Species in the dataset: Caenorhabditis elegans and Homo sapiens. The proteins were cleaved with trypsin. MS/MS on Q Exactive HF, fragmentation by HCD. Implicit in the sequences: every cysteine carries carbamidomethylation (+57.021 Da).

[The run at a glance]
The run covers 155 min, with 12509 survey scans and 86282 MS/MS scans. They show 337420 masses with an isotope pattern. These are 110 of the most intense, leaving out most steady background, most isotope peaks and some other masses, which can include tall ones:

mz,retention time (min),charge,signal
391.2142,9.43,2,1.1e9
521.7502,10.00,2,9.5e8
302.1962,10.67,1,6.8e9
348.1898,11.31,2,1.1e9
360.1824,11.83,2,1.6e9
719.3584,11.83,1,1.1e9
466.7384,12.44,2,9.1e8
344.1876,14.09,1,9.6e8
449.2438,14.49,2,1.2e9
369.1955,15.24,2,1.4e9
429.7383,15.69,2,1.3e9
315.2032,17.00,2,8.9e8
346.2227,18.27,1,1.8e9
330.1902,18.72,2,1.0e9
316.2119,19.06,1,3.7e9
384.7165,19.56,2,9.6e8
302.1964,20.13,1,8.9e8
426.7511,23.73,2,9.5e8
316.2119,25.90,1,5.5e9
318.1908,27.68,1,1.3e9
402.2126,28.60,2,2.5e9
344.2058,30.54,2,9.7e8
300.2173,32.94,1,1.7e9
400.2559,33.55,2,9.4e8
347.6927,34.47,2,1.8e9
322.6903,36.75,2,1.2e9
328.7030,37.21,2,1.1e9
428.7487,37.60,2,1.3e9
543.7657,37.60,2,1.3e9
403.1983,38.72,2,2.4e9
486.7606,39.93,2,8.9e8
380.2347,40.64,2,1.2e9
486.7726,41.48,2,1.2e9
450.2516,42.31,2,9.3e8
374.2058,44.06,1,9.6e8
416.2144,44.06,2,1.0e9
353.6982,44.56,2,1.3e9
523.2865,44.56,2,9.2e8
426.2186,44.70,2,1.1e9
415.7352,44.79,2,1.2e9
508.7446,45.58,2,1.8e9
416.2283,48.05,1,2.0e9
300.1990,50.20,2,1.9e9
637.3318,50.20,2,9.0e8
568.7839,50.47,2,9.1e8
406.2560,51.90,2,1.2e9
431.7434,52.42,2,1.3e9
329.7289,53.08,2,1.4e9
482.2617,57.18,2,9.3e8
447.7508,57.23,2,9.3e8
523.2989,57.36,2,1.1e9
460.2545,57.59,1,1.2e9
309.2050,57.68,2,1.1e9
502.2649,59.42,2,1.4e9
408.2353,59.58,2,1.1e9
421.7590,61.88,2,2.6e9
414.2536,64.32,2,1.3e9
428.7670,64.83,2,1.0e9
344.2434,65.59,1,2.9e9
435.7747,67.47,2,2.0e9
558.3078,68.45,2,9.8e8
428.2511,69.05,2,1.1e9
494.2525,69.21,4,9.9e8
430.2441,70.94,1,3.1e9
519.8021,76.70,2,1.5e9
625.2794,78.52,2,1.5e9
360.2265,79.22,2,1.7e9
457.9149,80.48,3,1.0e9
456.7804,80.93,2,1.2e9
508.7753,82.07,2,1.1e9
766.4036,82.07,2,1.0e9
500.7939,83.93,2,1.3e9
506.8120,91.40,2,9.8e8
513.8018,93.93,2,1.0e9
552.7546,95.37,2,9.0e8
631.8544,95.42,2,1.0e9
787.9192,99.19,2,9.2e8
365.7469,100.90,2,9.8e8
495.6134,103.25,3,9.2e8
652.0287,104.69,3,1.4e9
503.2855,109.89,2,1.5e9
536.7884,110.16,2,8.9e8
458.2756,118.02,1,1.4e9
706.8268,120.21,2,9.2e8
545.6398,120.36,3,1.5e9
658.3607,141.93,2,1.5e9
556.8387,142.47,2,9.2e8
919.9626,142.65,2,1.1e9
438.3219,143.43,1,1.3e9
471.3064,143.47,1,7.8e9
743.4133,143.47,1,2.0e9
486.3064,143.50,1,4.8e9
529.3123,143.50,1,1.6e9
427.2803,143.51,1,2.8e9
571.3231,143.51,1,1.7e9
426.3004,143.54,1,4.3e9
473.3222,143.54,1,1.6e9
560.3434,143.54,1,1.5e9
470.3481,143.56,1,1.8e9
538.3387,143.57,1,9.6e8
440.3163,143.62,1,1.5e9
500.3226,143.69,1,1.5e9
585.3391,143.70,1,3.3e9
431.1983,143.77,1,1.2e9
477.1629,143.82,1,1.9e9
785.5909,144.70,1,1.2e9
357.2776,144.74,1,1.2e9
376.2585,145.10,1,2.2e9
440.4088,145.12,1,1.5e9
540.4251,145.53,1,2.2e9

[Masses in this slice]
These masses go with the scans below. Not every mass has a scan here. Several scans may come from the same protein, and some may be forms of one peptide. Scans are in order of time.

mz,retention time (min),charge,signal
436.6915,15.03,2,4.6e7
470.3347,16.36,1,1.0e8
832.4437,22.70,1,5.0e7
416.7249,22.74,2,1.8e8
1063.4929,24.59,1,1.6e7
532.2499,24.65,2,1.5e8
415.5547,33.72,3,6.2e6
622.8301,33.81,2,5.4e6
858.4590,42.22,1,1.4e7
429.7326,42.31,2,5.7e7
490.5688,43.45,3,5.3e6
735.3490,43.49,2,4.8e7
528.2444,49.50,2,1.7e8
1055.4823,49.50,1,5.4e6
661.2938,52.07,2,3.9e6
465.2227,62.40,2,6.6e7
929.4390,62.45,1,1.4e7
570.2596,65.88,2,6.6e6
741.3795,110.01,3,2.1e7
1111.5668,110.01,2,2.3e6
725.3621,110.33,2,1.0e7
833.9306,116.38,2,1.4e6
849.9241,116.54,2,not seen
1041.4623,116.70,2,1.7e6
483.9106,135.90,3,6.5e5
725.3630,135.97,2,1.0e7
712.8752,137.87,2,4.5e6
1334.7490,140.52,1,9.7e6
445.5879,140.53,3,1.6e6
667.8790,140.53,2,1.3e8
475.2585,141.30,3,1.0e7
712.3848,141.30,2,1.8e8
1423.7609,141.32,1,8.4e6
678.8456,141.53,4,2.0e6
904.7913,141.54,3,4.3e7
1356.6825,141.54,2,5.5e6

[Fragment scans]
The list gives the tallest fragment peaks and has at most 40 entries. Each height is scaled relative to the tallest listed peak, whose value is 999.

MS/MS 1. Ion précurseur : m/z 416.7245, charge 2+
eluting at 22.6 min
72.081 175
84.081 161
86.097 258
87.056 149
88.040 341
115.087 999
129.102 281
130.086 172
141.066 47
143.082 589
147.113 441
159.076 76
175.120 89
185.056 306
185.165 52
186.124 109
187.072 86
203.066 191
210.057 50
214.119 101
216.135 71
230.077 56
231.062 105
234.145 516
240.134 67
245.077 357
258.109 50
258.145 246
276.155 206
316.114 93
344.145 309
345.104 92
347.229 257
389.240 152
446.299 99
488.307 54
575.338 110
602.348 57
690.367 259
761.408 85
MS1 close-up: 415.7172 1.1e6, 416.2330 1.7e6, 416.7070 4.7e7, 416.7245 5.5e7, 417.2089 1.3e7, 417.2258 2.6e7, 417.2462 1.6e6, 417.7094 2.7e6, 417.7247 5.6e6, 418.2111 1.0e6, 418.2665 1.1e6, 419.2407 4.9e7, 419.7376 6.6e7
Candidates:
#1 AADEVISK (firm, 99%)
From: VWFA domain-containing protein (CELE_T19D12.4, O76836)
Interpreted peaks: 147.11 -> y1+, 234.15 -> y2+, 347.23 -> y3+, 446.30 -> y4+, 575.34 -> y5+, 690.37 -> y6+, 761.41 -> y7+, 143.08 -> b2+, 258.11 -> b3+, 129.10 -> y1-H2O+, 130.09 -> y1-NH3+, 216.14 -> y2-H2O+, 115.09 -> a2+, 159.08 -> int(AD-CO), 187.07 -> int(AD), 245.08 -> int(DE), 316.11 -> int(ADE), 344.15 -> int(DEV), 72.08 -> V immonium, 84.08 -> K-NH3 immonium, 86.10 -> L/I immonium, 88.04 -> D immonium
Another precursor seems to contribute: DDNVIEK/2 at m/z 416.71, with 231.06 -> b2+, 276.16 -> y2+, 345.10 -> b3+, 389.24 -> y3+, 488.31 -> y4+, 602.35 -> y5+

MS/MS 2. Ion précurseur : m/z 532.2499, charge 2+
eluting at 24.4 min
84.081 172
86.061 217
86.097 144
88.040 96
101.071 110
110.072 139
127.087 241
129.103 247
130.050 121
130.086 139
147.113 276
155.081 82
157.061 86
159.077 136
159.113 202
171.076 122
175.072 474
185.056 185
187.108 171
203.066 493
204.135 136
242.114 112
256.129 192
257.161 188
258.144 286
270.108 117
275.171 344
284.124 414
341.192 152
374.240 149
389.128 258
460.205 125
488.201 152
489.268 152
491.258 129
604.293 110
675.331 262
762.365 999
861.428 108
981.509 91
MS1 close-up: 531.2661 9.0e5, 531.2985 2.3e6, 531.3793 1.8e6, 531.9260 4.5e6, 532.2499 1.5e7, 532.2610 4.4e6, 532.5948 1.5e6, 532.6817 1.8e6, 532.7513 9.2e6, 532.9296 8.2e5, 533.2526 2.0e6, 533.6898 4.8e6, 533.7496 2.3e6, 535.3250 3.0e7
Candidates:
#1 DSVSADDVQK (firm, 99%)
From: VWFA domain-containing protein (CELE_T19D12.4, O76836)
Interpreted peaks: 147.11 -> y1+, 275.17 -> y2+, 374.24 -> y3+, 489.27 -> y4+, 604.29 -> y5+, 675.33 -> y6+, 762.37 -> y7+, 861.43 -> y8+, 203.07 -> b2+, 460.21 -> b5+, 129.10 -> y1-H2O+, 130.09 -> y1-NH3+, 257.16 -> y2-H2O+, 258.14 -> y2-NH3+, 185.06 -> b2-H2O+, 284.12 -> b3-H2O+, 88.04 -> a1+, 175.07 -> a2+, 159.08 -> int(SA), 159.11 -> int(SV-CO), 187.11 -> int(SV), 389.13 -> int(SADD), 84.08 -> K-NH3 immonium, 101.07 -> Q immonium

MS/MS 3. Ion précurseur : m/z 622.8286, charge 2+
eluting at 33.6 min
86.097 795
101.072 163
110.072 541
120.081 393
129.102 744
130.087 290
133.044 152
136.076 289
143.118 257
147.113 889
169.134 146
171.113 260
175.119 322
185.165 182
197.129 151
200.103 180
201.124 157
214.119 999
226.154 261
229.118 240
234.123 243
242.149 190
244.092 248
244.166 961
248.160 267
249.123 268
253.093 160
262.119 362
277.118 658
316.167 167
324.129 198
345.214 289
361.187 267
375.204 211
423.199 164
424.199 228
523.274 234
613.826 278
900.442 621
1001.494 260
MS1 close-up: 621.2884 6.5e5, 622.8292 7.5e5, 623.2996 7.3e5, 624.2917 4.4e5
Candidates:
#1 TERDAVIDTPK (good, 90%)
From: VWFA domain-containing protein (CELE_T19D12.4, O76836)
Interpreted peaks: 147.11 -> y1+, 244.17 -> y2+, 345.21 -> y3+, 900.44 -> b8+, 1001.49 -> b9+, 129.10 -> y1-H2O+, 130.09 -> y1-NH3+, 226.15 -> y2-H2O+, 613.83 -> prec-H2O++, 86.10 -> L/I immonium

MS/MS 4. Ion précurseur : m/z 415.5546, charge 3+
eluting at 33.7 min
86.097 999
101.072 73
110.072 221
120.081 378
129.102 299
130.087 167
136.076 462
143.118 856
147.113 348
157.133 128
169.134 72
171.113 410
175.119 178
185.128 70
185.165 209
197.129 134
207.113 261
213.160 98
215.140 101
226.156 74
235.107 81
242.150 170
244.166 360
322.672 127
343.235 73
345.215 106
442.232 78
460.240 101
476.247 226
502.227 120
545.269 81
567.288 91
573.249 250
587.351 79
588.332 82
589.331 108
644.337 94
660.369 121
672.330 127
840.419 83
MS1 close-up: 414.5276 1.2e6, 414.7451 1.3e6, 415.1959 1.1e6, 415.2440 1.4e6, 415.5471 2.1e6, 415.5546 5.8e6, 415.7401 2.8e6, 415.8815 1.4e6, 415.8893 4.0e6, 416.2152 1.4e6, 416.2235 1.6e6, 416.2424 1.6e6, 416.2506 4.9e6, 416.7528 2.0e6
Same neutral mass as scan 3, in a different charge state and at about the same time. Shared peaks include scan 3's y1+, y2+ and y3+.
Candidates:
#1 TERDAVIDTPK (firm, 99%)
From: VWFA domain-containing protein (CELE_T19D12.4, O76836)
Interpreted peaks: 147.11 -> y1+, 244.17 -> y2+, 345.22 -> y3+, 460.24 -> y4+, 502.23 -> b4+, 672.33 -> b6+, 129.10 -> y1-H2O+, 130.09 -> y1-NH3+, 226.16 -> y2-H2O+, 442.23 -> y4-H2O+, 644.34 -> a6+, 86.10 -> L/I immonium

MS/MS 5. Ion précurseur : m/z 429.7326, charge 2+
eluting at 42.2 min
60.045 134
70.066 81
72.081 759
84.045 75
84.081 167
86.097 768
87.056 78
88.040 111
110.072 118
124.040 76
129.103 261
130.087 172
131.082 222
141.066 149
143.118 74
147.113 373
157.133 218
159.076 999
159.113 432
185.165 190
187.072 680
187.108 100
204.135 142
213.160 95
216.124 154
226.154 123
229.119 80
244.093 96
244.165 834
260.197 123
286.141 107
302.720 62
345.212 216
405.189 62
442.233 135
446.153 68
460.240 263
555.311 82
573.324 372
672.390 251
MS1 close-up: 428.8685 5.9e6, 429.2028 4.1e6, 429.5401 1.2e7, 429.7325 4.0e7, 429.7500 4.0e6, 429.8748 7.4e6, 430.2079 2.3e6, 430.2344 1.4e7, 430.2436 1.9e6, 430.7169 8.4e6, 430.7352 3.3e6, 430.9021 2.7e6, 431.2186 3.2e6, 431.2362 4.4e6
Against scan 4, this peptide measures about 386.19 Da lighter. Shared peaks include that scan's y1+, y2+, y3+ and y4+. Moved by the same mass: that scan's b6+ to 286.14 (b3+ here).
Candidates:
#1 DAVIDTPK (firm, 99%)
From: VWFA domain-containing protein (CELE_T19D12.4, O76836)
Interpreted peaks: 147.11 -> y1+, 244.17 -> y2+, 345.21 -> y3+, 460.24 -> y4+, 573.32 -> y5+, 672.39 -> y6+, 187.07 -> b2+, 286.14 -> b3+, 129.10 -> y1-H2O+, 130.09 -> y1-NH3+, 226.15 -> y2-H2O+, 442.23 -> y4-H2O+, 555.31 -> y5-H2O+, 88.04 -> a1+, 159.08 -> a2+, 185.17 -> int(VI-CO), 213.16 -> int(VI), 229.12 -> int(ID), 70.07 -> P immonium, 72.08 -> V immonium, 84.08 -> K-NH3 immonium, 86.10 -> L/I immonium

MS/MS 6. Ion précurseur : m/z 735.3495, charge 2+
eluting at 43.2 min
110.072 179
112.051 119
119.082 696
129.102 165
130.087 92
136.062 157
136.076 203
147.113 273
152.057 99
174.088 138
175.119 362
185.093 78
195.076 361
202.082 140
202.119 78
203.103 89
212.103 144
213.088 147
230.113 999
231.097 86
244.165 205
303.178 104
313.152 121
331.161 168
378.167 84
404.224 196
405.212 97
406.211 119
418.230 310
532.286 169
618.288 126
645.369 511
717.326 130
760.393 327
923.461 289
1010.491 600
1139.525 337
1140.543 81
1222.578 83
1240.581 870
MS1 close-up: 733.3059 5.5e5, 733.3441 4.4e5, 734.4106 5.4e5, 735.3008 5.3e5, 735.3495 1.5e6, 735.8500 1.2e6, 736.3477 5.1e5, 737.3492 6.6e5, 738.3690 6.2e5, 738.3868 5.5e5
Candidates:
#1 TQTESYDLQTQR (firm, 99%)
From: VWFA domain-containing protein (CELE_T19D12.4, O76836)
Interpreted peaks: 175.12 -> y1+, 303.18 -> y2+, 404.22 -> y3+, 532.29 -> y4+, 645.37 -> y5+, 760.39 -> y6+, 923.46 -> y7+, 1010.49 -> y8+, 1139.53 -> y9+, 1240.58 -> y10+, 230.11 -> b2+, 331.16 -> b3+, 1222.58 -> y10-H2O+, 212.10 -> b2-H2O+, 213.09 -> b2-NH3+, 313.15 -> b3-H2O+, 202.12 -> a2+, 203.10 -> int(TE-CO), 231.10 -> int(TE), 136.08 -> Y immonium

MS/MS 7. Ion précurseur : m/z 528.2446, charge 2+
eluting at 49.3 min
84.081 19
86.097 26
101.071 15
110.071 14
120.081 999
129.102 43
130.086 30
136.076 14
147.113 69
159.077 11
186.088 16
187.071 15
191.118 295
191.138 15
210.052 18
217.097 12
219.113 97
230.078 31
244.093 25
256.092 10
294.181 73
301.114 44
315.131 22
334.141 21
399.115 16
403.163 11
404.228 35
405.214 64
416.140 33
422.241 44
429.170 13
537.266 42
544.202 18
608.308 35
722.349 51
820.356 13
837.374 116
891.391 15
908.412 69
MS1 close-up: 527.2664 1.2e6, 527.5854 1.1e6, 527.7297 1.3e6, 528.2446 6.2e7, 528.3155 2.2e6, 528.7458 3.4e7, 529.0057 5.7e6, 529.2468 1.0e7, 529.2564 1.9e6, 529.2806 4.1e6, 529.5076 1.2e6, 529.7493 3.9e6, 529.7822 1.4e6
Candidates:
#1 FADNADQFK (firm, 99%)
From: VWFA domain-containing protein (CELE_T19D12.4, O76836)
Interpreted peaks: 147.11 -> y1+, 294.18 -> y2+, 422.24 -> y3+, 537.27 -> y4+, 608.31 -> y5+, 722.35 -> y6+, 837.37 -> y7+, 908.41 -> y8+, 219.11 -> b2+, 334.14 -> b3+, 129.10 -> y1-H2O+, 130.09 -> y1-NH3+, 404.23 -> y3-H2O+, 405.21 -> y3-NH3+, 820.36 -> y7-NH3+, 891.39 -> y8-NH3+, 191.12 -> a2+, 159.08 -> int(AD-CO), 186.09 -> int(NA), 187.07 -> int(AD), 230.08 -> int(DN), 244.09 -> int(DQ), 301.11 -> int(ADN), 315.13 -> int(ADQ), 416.14 -> int(DNAD), 429.17 -> int(NADQ), 84.08 -> K-NH3 immonium, 101.07 -> Q immonium, 120.08 -> F immonium

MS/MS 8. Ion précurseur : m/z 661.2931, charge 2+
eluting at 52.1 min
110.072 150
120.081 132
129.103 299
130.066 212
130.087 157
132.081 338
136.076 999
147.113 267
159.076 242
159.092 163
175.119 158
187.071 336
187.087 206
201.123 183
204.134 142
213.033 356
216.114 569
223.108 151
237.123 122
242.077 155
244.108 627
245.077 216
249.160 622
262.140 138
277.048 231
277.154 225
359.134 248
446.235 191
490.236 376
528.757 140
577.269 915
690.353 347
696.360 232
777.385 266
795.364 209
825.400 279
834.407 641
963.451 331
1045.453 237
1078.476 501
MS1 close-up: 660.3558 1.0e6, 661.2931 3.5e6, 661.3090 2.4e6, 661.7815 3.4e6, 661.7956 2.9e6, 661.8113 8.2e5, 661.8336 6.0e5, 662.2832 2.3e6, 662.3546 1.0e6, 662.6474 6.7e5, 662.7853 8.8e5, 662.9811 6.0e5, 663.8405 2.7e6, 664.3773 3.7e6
Candidates:
#1 GWDEGSISGGGSGR (firm, 99%)
From: ALG-1 (ain-2, H2KY58)
Interpreted peaks: 175.12 -> y1+, 490.24 -> y6+, 577.27 -> y7+, 690.35 -> y8+, 777.39 -> y9+, 834.41 -> y10+, 963.45 -> y11+, 1078.48 -> y12+, 244.11 -> b2+, 359.13 -> b3+, 216.11 -> a2+, 159.08 -> int(EG-CO), 187.07 -> int(EG), 201.12 -> int(SI), 245.08 -> int(DE), 159.09 -> W immonium

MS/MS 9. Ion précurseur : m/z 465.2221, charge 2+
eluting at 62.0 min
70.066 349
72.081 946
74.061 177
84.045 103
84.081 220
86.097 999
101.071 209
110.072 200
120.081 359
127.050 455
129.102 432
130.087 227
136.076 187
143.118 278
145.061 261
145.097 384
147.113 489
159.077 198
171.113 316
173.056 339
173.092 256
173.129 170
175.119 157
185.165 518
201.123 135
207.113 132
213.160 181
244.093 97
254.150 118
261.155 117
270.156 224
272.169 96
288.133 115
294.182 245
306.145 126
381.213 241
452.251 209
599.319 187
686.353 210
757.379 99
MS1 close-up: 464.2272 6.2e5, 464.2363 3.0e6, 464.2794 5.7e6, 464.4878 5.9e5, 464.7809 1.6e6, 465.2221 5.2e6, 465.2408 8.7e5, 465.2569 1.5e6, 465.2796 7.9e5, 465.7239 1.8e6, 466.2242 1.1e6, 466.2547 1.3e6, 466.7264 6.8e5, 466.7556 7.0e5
Candidates:
#1 GDASFASFK (firm, 99%)
From: VWFA domain-containing protein (CELE_T19D12.4, O76836)
Interpreted peaks: 147.11 -> y1+, 294.18 -> y2+, 381.21 -> y3+, 452.25 -> y4+, 599.32 -> y5+, 686.35 -> y6+, 173.06 -> b2+, 244.09 -> b3+, 129.10 -> y1-H2O+, 130.09 -> y1-NH3+, 145.06 -> a2+, 288.13 -> int(ASF-H2O), 306.15 -> int(ASF), 84.08 -> K-NH3 immonium, 120.08 -> F immonium

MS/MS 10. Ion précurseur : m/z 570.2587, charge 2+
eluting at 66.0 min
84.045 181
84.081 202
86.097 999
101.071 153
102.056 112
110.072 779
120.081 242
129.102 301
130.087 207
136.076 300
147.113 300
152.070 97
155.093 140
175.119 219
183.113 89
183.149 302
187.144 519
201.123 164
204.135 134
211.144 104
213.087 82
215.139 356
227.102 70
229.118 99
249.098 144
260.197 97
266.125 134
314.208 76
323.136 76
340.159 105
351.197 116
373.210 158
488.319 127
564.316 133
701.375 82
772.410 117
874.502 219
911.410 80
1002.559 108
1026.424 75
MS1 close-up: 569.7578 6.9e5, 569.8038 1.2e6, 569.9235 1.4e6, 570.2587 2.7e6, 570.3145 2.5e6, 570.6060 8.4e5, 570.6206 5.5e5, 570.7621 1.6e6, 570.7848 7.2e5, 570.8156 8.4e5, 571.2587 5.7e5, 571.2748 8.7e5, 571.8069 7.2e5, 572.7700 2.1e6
Candidates:
#1 LDDYEDELK (firm, 99%)
From: ALG-1 (ain-2, H2KY58)
Interpreted peaks: 147.11 -> y1+, 260.20 -> y2+, 1026.42 -> y8+, 229.12 -> b2+, 129.10 -> y1-H2O+, 130.09 -> y1-NH3+, 201.12 -> a2+, 84.05 -> E-H2O immonium, 84.08 -> K-NH3 immonium, 86.10 -> L/I immonium, 102.06 -> E immonium, 136.08 -> Y immonium

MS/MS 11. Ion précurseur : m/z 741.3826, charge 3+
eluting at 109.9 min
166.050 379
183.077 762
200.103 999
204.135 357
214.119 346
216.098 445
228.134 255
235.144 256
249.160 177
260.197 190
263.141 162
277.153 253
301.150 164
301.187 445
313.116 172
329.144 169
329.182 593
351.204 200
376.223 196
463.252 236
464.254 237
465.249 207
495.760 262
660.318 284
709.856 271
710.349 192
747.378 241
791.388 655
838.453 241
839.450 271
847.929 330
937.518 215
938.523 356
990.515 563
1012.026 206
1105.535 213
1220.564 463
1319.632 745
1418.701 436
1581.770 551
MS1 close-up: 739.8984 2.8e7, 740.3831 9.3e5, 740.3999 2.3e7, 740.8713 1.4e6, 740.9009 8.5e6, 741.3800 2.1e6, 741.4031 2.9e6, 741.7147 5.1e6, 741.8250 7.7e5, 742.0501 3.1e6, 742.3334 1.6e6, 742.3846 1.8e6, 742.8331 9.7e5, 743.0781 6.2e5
Candidates:
#1 AQTGGLIYVVDDSRPANNFGK (firm, 99%)
From: VWFA domain-containing protein (CELE_T19D12.4, O76836)
Interpreted peaks: 204.14 -> y2+, 351.20 -> y3+, 465.25 -> y4+, 747.38 -> y7+, 990.52 -> y9+, 495.76 -> y9++, 1105.54 -> y10+, 1220.56 -> y11+, 660.32 -> y12++, 1418.70 -> y13+, 709.86 -> y13++, 1581.77 -> y14+, 791.39 -> y14++, 847.93 -> y15++, 1012.03 -> y19++, 200.10 -> b2+, 301.15 -> b3+, 183.08 -> b2-NH3+, 216.10 -> int(TGG), 228.13 -> int(GGL), 235.14 -> int(YV-CO), 249.16 -> int(IY-CO), 263.14 -> int(YV), 277.15 -> int(IY), 329.18 -> int(TGGL), 376.22 -> int(IYV)

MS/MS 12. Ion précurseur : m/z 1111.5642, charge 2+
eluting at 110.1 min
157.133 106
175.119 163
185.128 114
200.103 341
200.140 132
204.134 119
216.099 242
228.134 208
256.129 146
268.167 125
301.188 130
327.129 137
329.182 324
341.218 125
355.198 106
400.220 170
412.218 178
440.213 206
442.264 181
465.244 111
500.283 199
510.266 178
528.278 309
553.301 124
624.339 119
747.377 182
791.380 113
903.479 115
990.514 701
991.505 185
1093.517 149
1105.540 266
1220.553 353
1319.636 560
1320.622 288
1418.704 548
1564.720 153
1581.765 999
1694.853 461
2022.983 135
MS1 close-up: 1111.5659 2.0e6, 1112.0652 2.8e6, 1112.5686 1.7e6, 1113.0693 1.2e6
Same neutral mass as scan 11, in a different charge state and at about the same time. Shared peaks include scan 11's y4+, y7+, y9+, y10+, y11+, y13+, y14+ and y14++.
Candidates:
#1 AQTGGLIYVVDDSRPANNFGK (firm, 99%)
From: VWFA domain-containing protein (CELE_T19D12.4, O76836)
Interpreted peaks: 204.13 -> y2+, 465.24 -> y4+, 747.38 -> y7+, 990.51 -> y9+, 1105.54 -> y10+, 1220.55 -> y11+, 1418.70 -> y13+, 1581.77 -> y14+, 791.38 -> y14++, 1694.85 -> y15+, 200.10 -> b2+, 528.28 -> b6+, 1319.64 -> b13+, 1564.72 -> y14-NH3+, 510.27 -> b6-H2O+, 624.34 -> b7-NH3+, 500.28 -> a6+, 216.10 -> int(TGG), 228.13 -> int(GGL), 329.18 -> int(TGGL), 341.22 -> int(GGLI)

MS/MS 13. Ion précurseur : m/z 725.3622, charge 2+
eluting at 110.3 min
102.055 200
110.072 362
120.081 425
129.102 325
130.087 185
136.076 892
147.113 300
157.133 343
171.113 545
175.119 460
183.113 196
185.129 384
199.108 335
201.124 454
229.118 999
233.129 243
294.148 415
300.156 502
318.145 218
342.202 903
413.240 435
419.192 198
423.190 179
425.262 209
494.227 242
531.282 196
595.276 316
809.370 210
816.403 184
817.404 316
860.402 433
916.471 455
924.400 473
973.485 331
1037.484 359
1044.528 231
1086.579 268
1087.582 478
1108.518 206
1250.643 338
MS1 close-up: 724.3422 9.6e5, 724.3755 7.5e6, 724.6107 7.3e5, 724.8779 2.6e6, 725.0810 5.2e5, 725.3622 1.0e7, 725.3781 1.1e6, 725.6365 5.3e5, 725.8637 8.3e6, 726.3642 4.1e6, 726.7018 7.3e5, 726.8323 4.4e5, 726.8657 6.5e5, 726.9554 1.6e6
Candidates:
#1 LDLAIDDVTAEM(+15.99)K (firm, 99%)
From: VWFA domain-containing protein (CELE_T19D12.4, O76836)
Interpreted peaks: 147.11 -> y1+, 294.15 -> y2+, 423.19 -> y3+, 494.23 -> y4+, 595.28 -> y5+, 809.37 -> y7+, 924.40 -> y8+, 1037.48 -> y9+, 1108.52 -> y10+, 229.12 -> b2+, 342.20 -> b3+, 413.24 -> b4+, 129.10 -> y1-H2O+, 130.09 -> y1-NH3+, 860.40 -> y8-CH4SO+, 973.49 -> y9-CH4SO+, 1044.53 -> y10-CH4SO+, 201.12 -> a2+, 300.16 -> int(DLA), 102.06 -> E immonium

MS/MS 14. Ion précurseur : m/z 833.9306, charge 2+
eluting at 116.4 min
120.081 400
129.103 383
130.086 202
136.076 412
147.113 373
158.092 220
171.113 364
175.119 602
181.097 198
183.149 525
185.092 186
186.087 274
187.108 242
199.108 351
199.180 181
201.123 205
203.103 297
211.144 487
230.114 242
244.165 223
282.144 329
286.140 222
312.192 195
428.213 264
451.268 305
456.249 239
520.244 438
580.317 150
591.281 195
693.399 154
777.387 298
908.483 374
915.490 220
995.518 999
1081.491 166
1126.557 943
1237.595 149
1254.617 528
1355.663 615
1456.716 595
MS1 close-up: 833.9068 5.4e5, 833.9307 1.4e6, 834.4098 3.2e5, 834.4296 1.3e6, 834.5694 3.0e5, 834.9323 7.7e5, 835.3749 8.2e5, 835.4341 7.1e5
Candidates:
#1 LPTTQMSSQLEYLR (firm, 99%)
From: VWFA domain-containing protein (CELE_T19D12.4, O76836)
Interpreted peaks: 175.12 -> y1+, 451.27 -> y3+, 580.32 -> y4+, 693.40 -> y5+, 908.48 -> y7+, 995.52 -> y8+, 1126.56 -> y9+, 1254.62 -> y10+, 1355.66 -> y11+, 1456.72 -> y12+, 777.39 -> y13++, 211.14 -> b2+, 312.19 -> b3+, 158.09 -> y1-NH3+, 1237.60 -> y10-NH3+, 183.15 -> a2+, 171.11 -> int(PT-CO), 181.10 -> int(PT-H2O), 185.09 -> int(TT-H2O), 199.11 -> int(PT), 203.10 -> int(TT), 230.11 -> int(TQ), 428.21 -> int(PTTQ), 136.08 -> Y immonium

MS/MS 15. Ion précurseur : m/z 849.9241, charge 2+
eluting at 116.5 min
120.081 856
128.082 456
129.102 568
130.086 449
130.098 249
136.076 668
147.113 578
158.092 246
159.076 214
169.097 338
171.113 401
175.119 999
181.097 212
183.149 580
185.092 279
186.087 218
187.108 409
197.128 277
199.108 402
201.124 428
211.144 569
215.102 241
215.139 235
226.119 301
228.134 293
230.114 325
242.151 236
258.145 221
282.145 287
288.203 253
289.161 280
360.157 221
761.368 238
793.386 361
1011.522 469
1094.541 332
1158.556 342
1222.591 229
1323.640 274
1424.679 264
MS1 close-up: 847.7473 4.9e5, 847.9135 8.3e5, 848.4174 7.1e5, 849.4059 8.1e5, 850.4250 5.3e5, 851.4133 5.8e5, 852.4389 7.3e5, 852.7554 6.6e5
Candidates:
#1 LPTTQM(+31.99)SSQLEYLR (tentative, 40%)
From: VWFA domain-containing protein (CELE_T19D12.4, O76836), if the peptide is right
Interpreted peaks: 175.12 -> y1+, 288.20 -> y2+, 1158.56 -> y9+, 793.39 -> y13++, 211.14 -> b2+, 158.09 -> y1-NH3+, 183.15 -> a2+, 136.08 -> Y immonium

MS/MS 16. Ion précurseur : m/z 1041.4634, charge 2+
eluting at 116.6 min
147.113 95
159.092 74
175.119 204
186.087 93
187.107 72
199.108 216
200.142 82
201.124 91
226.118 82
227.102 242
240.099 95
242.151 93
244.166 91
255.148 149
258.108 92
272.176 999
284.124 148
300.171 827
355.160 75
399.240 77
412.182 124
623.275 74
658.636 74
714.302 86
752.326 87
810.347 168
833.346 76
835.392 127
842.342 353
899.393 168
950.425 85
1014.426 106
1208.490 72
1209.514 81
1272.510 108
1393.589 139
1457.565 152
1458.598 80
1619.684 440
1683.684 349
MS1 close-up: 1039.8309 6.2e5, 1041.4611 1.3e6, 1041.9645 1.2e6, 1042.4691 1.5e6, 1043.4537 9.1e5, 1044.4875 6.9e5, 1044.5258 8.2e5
Candidates:
#1 WIVPEGQEEDFETAM(+15.99)ER (firm, 99%)
From: ALG-1 (ain-2, H2KY58)
Interpreted peaks: 175.12 -> y1+, 752.33 -> y6+, 899.39 -> y7+, 1014.43 -> y8+, 1272.51 -> y10+, 1683.68 -> y14+, 842.34 -> y14++, 300.17 -> b2+, 399.24 -> b3+, 835.39 -> y7-CH4SO+, 950.43 -> y8-CH4SO+, 1393.59 -> y12-CH4SO+, 1619.68 -> y14-CH4SO+, 810.35 -> y14-CH4SO++, 833.35 -> y14-H2O++, 272.18 -> a2+, 186.09 -> int(GQ), 199.11 -> int(PE-CO), 227.10 -> int(PE), 240.10 -> int(QE-H2O), 258.11 -> int(QE), 284.12 -> int(PEG), 412.18 -> int(PEGQ), 159.09 -> W immonium

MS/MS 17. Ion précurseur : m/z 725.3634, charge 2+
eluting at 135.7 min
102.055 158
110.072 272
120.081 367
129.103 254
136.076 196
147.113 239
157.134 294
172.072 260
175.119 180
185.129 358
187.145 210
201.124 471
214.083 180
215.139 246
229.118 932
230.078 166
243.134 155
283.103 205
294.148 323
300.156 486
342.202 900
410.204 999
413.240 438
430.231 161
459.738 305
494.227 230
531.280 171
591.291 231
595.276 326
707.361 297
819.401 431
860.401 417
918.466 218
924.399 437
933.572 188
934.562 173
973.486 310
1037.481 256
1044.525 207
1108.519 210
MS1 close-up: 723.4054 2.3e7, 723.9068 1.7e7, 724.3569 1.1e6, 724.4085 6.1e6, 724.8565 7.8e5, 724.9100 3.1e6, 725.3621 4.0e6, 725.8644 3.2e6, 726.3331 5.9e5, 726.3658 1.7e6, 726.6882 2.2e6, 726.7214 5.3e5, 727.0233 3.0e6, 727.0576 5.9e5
The same precursor as scan 13, but 25 min later. The peaks in common include that scan's b4+, y1+, y2+, y4+, y5+, y8+, y9+ and y10+.
Candidates:
#1 LDLAIDDVTAEM(+15.99)K (firm, 99%)
From: VWFA domain-containing protein (CELE_T19D12.4, O76836)
Interpreted peaks: 147.11 -> y1+, 294.15 -> y2+, 494.23 -> y4+, 595.28 -> y5+, 924.40 -> y8+, 1037.48 -> y9+, 1108.52 -> y10+, 229.12 -> b2+, 342.20 -> b3+, 413.24 -> b4+, 129.10 -> y1-H2O+, 430.23 -> y4-CH4SO+, 531.28 -> y5-CH4SO+, 860.40 -> y8-CH4SO+, 973.49 -> y9-CH4SO+, 1044.53 -> y10-CH4SO+, 201.12 -> a2+, 300.16 -> int(DLA), 102.06 -> E immonium

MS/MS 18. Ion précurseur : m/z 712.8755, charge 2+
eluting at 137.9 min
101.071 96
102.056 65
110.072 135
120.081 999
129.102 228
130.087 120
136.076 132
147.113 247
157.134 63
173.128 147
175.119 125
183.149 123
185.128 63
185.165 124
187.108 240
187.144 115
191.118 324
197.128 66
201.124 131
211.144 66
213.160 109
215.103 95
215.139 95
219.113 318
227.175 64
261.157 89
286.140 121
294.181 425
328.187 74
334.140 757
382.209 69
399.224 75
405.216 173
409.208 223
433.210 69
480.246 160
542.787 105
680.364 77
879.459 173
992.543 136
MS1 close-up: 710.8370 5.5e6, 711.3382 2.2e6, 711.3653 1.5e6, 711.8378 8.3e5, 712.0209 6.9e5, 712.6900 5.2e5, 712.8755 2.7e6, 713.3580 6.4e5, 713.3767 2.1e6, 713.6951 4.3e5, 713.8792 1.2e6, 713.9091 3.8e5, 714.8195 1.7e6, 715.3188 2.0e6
Candidates:
#1 FADVLAQSIAN(+0.98)FK (firm, 99%)
From: VWFA domain-containing protein (CELE_T19D12.4, O76836)
Interpreted peaks: 147.11 -> y1+, 294.18 -> y2+, 409.21 -> y3+, 480.25 -> y4+, 680.36 -> y6+, 879.46 -> y8+, 992.54 -> y9+, 219.11 -> b2+, 334.14 -> b3+, 433.21 -> b4+, 129.10 -> y1-H2O+, 130.09 -> y1-NH3+, 191.12 -> a2+, 405.22 -> a4+, 157.13 -> int(LA-CO), 173.13 -> int(SI-CO), 185.13 -> int(LA), 185.17 -> int(VL-CO), 187.11 -> int(DV-CO), 201.12 -> int(SI), 213.16 -> int(VL), 215.10 -> int(DV), 286.14 -> int(ADV), 328.19 -> int(DVL), 399.22 -> int(ADVL), 101.07 -> Q immonium, 120.08 -> F immonium

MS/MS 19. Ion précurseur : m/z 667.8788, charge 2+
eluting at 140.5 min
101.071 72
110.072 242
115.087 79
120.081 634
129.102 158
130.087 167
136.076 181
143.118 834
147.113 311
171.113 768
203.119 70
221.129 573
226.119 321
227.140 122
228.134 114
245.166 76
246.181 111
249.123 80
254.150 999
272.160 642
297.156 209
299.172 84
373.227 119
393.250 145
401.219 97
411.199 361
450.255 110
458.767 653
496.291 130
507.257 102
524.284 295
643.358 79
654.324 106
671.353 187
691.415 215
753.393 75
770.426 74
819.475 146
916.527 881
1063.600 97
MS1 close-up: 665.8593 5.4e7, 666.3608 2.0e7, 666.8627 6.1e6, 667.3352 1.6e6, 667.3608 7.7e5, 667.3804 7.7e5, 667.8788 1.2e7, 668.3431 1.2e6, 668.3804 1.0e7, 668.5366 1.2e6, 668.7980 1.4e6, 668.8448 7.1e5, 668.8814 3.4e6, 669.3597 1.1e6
Candidates:
#1 GITFPQANIFVK (firm, 99%)
From: VWFA domain-containing protein (CELE_T19D12.4, O76836)
Interpreted peaks: 147.11 -> y1+, 246.18 -> y2+, 393.25 -> y3+, 691.42 -> y6+, 819.48 -> y7+, 916.53 -> y8+, 458.77 -> y8++, 1063.60 -> y9+, 171.11 -> b2+, 272.16 -> b3+, 129.10 -> y1-H2O+, 130.09 -> y1-NH3+, 450.26 -> y8-NH3++, 254.15 -> b3-H2O+, 401.22 -> b4-H2O+, 143.12 -> a2+, 221.13 -> int(TF-CO), 226.12 -> int(PQ), 228.13 -> int(NI), 249.12 -> int(TF), 297.16 -> int(PQA), 299.17 -> int(ANI), 411.20 -> int(PQAN), 524.28 -> int(PQANI), 671.35 -> int(PQANIF), 101.07 -> Q immonium, 120.08 -> F immonium

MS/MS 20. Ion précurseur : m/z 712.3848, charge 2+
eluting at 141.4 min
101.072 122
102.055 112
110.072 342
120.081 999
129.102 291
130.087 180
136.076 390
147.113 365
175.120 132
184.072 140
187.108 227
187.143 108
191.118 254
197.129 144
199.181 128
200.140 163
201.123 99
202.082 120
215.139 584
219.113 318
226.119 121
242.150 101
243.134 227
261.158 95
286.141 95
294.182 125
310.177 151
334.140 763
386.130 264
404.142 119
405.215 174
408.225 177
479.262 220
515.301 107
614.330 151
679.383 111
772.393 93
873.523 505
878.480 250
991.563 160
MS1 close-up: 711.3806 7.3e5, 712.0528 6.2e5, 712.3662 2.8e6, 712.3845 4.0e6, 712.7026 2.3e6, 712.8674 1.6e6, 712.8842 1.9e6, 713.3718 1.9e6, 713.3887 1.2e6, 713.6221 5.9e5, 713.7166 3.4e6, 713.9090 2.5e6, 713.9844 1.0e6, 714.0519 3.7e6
Against scan 18, this peptide measures about 0.98 Da lighter. The peaks in common include scan 18's b2+, b3+, y1+ and y2+. Moved by the same mass: that scan's y3+ to 408.23, y4+ to 479.26, y6+ to 679.38, y8+ to 878.48, y9+ to 991.56.
Candidates:
#1 FADVLAQSIANFK (firm, 99%)
From: VWFA domain-containing protein (CELE_T19D12.4, O76836)
Interpreted peaks: 147.11 -> y1+, 294.18 -> y2+, 408.23 -> y3+, 479.26 -> y4+, 679.38 -> y6+, 878.48 -> y8+, 991.56 -> y9+, 219.11 -> b2+, 334.14 -> b3+, 129.10 -> y1-H2O+, 130.09 -> y1-NH3+, 191.12 -> a2+, 201.12 -> int(SI), 286.14 -> int(ADV), 101.07 -> Q immonium, 120.08 -> F immonium

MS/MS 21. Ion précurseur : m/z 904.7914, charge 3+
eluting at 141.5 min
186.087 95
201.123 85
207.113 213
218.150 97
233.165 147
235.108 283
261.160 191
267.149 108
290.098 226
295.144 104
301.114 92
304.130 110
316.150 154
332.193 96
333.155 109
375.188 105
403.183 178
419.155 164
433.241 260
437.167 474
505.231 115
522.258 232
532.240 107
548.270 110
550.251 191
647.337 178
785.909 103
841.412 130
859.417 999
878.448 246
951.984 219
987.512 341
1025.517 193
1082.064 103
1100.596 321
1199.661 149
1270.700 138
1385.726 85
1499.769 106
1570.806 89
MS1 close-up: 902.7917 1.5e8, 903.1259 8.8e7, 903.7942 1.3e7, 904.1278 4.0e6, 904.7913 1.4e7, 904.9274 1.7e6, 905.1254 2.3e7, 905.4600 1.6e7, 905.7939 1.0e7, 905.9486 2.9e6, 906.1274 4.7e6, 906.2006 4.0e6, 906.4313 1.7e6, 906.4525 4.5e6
Candidates:
#1 FSSDILFFGQANDAVLKPDVDTNAK (firm, 99%)
From: VWFA domain-containing protein (CELE_T19D12.4, O76836)
Interpreted peaks: 218.15 -> y2+, 332.19 -> y3+, 433.24 -> y4+, 548.27 -> y5+, 647.34 -> y6+, 859.42 -> y8+, 987.51 -> y9+, 1100.60 -> y10+, 1199.66 -> y11+, 1270.70 -> y12+, 1385.73 -> y13+, 1499.77 -> y14+, 1570.81 -> y15+, 785.91 -> y15++, 878.45 -> y17++, 951.98 -> y18++, 1025.52 -> y19++, 1082.06 -> y20++, 235.11 -> b2+, 437.17 -> b4+, 550.25 -> b5+, 201.12 -> y2-NH3+, 841.41 -> y8-H2O+, 304.13 -> b3-H2O+, 419.16 -> b4-H2O+, 532.24 -> b5-H2O+, 207.11 -> a2+, 522.26 -> a5+, 186.09 -> int(GQ), 233.17 -> int(LF-CO), 261.16 -> int(LF), 267.15 -> int(FF-CO), 290.10 -> int(SSD), 295.14 -> int(FF), 301.11 -> int(AND), 316.15 -> int(SDI), 333.16 -> int(FGQ), 403.18 -> int(SSDI)

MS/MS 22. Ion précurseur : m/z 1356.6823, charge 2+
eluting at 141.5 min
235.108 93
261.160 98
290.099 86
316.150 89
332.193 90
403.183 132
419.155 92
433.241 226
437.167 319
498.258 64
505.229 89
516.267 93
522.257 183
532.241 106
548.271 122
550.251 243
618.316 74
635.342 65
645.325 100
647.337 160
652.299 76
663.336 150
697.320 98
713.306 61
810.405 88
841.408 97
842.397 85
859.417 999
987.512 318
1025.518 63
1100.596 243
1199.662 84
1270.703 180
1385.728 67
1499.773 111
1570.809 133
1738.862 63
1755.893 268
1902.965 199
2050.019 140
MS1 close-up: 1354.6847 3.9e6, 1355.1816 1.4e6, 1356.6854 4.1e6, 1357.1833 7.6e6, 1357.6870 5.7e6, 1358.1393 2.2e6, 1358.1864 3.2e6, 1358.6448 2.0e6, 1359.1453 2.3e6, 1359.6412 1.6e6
Same neutral mass as scan 21, at another charge and at about the same time. Recurring here: scan 21's y9+, y10+, y11+, y12+, y13+, y14+, y15+ and y19++.
Candidates:
#1 FSSDILFFGQANDAVLKPDVDTNAK (firm, 99%)
From: VWFA domain-containing protein (CELE_T19D12.4, O76836)
Interpreted peaks: 332.19 -> y3+, 433.24 -> y4+, 548.27 -> y5+, 647.34 -> y6+, 859.42 -> y8+, 987.51 -> y9+, 1100.60 -> y10+, 1199.66 -> y11+, 1270.70 -> y12+, 1385.73 -> y13+, 1499.77 -> y14+, 1570.81 -> y15+, 1755.89 -> y17+, 1902.97 -> y18+, 2050.02 -> y19+, 1025.52 -> y19++, 235.11 -> b2+, 437.17 -> b4+, 550.25 -> b5+, 663.34 -> b6+, 810.41 -> b7+, 841.41 -> y8-H2O+, 842.40 -> y8-NH3+, 1738.86 -> y17-NH3+, 419.16 -> b4-H2O+, 532.24 -> b5-H2O+, 645.33 -> b6-H2O+, 522.26 -> a5+, 635.34 -> a6+, 261.16 -> int(LF), 290.10 -> int(SSD), 316.15 -> int(SDI), 403.18 -> int(SSDI)

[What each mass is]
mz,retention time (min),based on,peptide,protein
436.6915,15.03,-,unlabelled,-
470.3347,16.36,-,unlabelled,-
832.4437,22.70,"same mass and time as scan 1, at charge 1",AADEVISK,VWFA domain-containing protein (O76836)
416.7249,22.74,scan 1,AADEVISK,VWFA domain-containing protein (O76836)
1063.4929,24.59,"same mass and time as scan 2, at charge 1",DSVSADDVQK,VWFA domain-containing protein (O76836)
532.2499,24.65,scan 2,DSVSADDVQK,VWFA domain-containing protein (O76836)
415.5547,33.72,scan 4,TERDAVIDTPK,VWFA domain-containing protein (O76836)
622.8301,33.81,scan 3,TERDAVIDTPK,VWFA domain-containing protein (O76836)
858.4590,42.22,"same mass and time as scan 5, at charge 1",DAVIDTPK,VWFA domain-containing protein (O76836)
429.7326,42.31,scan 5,DAVIDTPK,VWFA domain-containing protein (O76836)
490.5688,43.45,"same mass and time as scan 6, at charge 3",TQTESYDLQTQR,VWFA domain-containing protein (O76836)
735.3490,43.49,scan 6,TQTESYDLQTQR,VWFA domain-containing protein (O76836)
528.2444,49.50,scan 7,FADNADQFK,VWFA domain-containing protein (O76836)
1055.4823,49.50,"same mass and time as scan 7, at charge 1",FADNADQFK,VWFA domain-containing protein (O76836)
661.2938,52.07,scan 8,GWDEGSISGGGSGR,ain-2
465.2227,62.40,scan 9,GDASFASFK,VWFA domain-containing protein (O76836)
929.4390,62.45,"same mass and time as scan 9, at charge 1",GDASFASFK,VWFA domain-containing protein (O76836)
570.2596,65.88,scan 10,LDDYEDELK,ain-2
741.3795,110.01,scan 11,AQTGGLIYVVDDSRPANNFGK,VWFA domain-containing protein (O76836)
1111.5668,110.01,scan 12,AQTGGLIYVVDDSRPANNFGK,VWFA domain-containing protein (O76836)
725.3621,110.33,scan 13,LDLAIDDVTAEM(+15.99)K,VWFA domain-containing protein (O76836)
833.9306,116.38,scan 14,LPTTQMSSQLEYLR,VWFA domain-containing protein (O76836)
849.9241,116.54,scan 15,LPTTQM(+31.99)SSQLEYLR (only a guess),"VWFA domain-containing protein (O76836), if the peptide is right"
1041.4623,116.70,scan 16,WIVPEGQEEDFETAM(+15.99)ER,ain-2
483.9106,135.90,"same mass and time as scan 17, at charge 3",LDLAIDDVTAEM(+15.99)K,VWFA domain-containing protein (O76836)
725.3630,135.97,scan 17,LDLAIDDVTAEM(+15.99)K,VWFA domain-containing protein (O76836)
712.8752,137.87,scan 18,FADVLAQSIAN(+0.98)FK,VWFA domain-containing protein (O76836)
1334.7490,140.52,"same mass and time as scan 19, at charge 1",GITFPQANIFVK,VWFA domain-containing protein (O76836)
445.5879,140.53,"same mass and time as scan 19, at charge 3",GITFPQANIFVK,VWFA domain-containing protein (O76836)
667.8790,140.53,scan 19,GITFPQANIFVK,VWFA domain-containing protein (O76836)
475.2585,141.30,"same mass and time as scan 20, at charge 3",FADVLAQSIANFK,VWFA domain-containing protein (O76836)
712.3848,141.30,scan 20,FADVLAQSIANFK,VWFA domain-containing protein (O76836)
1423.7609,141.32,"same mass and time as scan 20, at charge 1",FADVLAQSIANFK,VWFA domain-containing protein (O76836)
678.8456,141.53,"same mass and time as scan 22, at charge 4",FSSDILFFGQANDAVLKPDVDTNAK,VWFA domain-containing protein (O76836)
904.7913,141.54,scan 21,FSSDILFFGQANDAVLKPDVDTNAK,VWFA domain-containing protein (O76836)
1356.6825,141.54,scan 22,FSSDILFFGQANDAVLKPDVDTNAK,VWFA domain-containing protein (O76836)

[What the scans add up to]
- Scans 1, 2, 3, 4, 5, 6, 7, 9, 11, 12, 13, 14, 17, 18, 19, 20, 21 and 22: 13 peptides of VWFA domain-containing protein (CELE_T19D12.4, O76836). These scans cover residues 2-13, 110-119, 215-226, 240-248, 268-280, 331-338, 360-384, 629-637, 660-672, 681-705 and 718-738 of its 1028 residues. Scan 15 may belong here too.
- Scans 8, 10 and 16: 3 peptides of ALG-1 (ain-2, H2KY58). These scans cover residues 338-354, 431-444 and 610-618 of its 748 residues.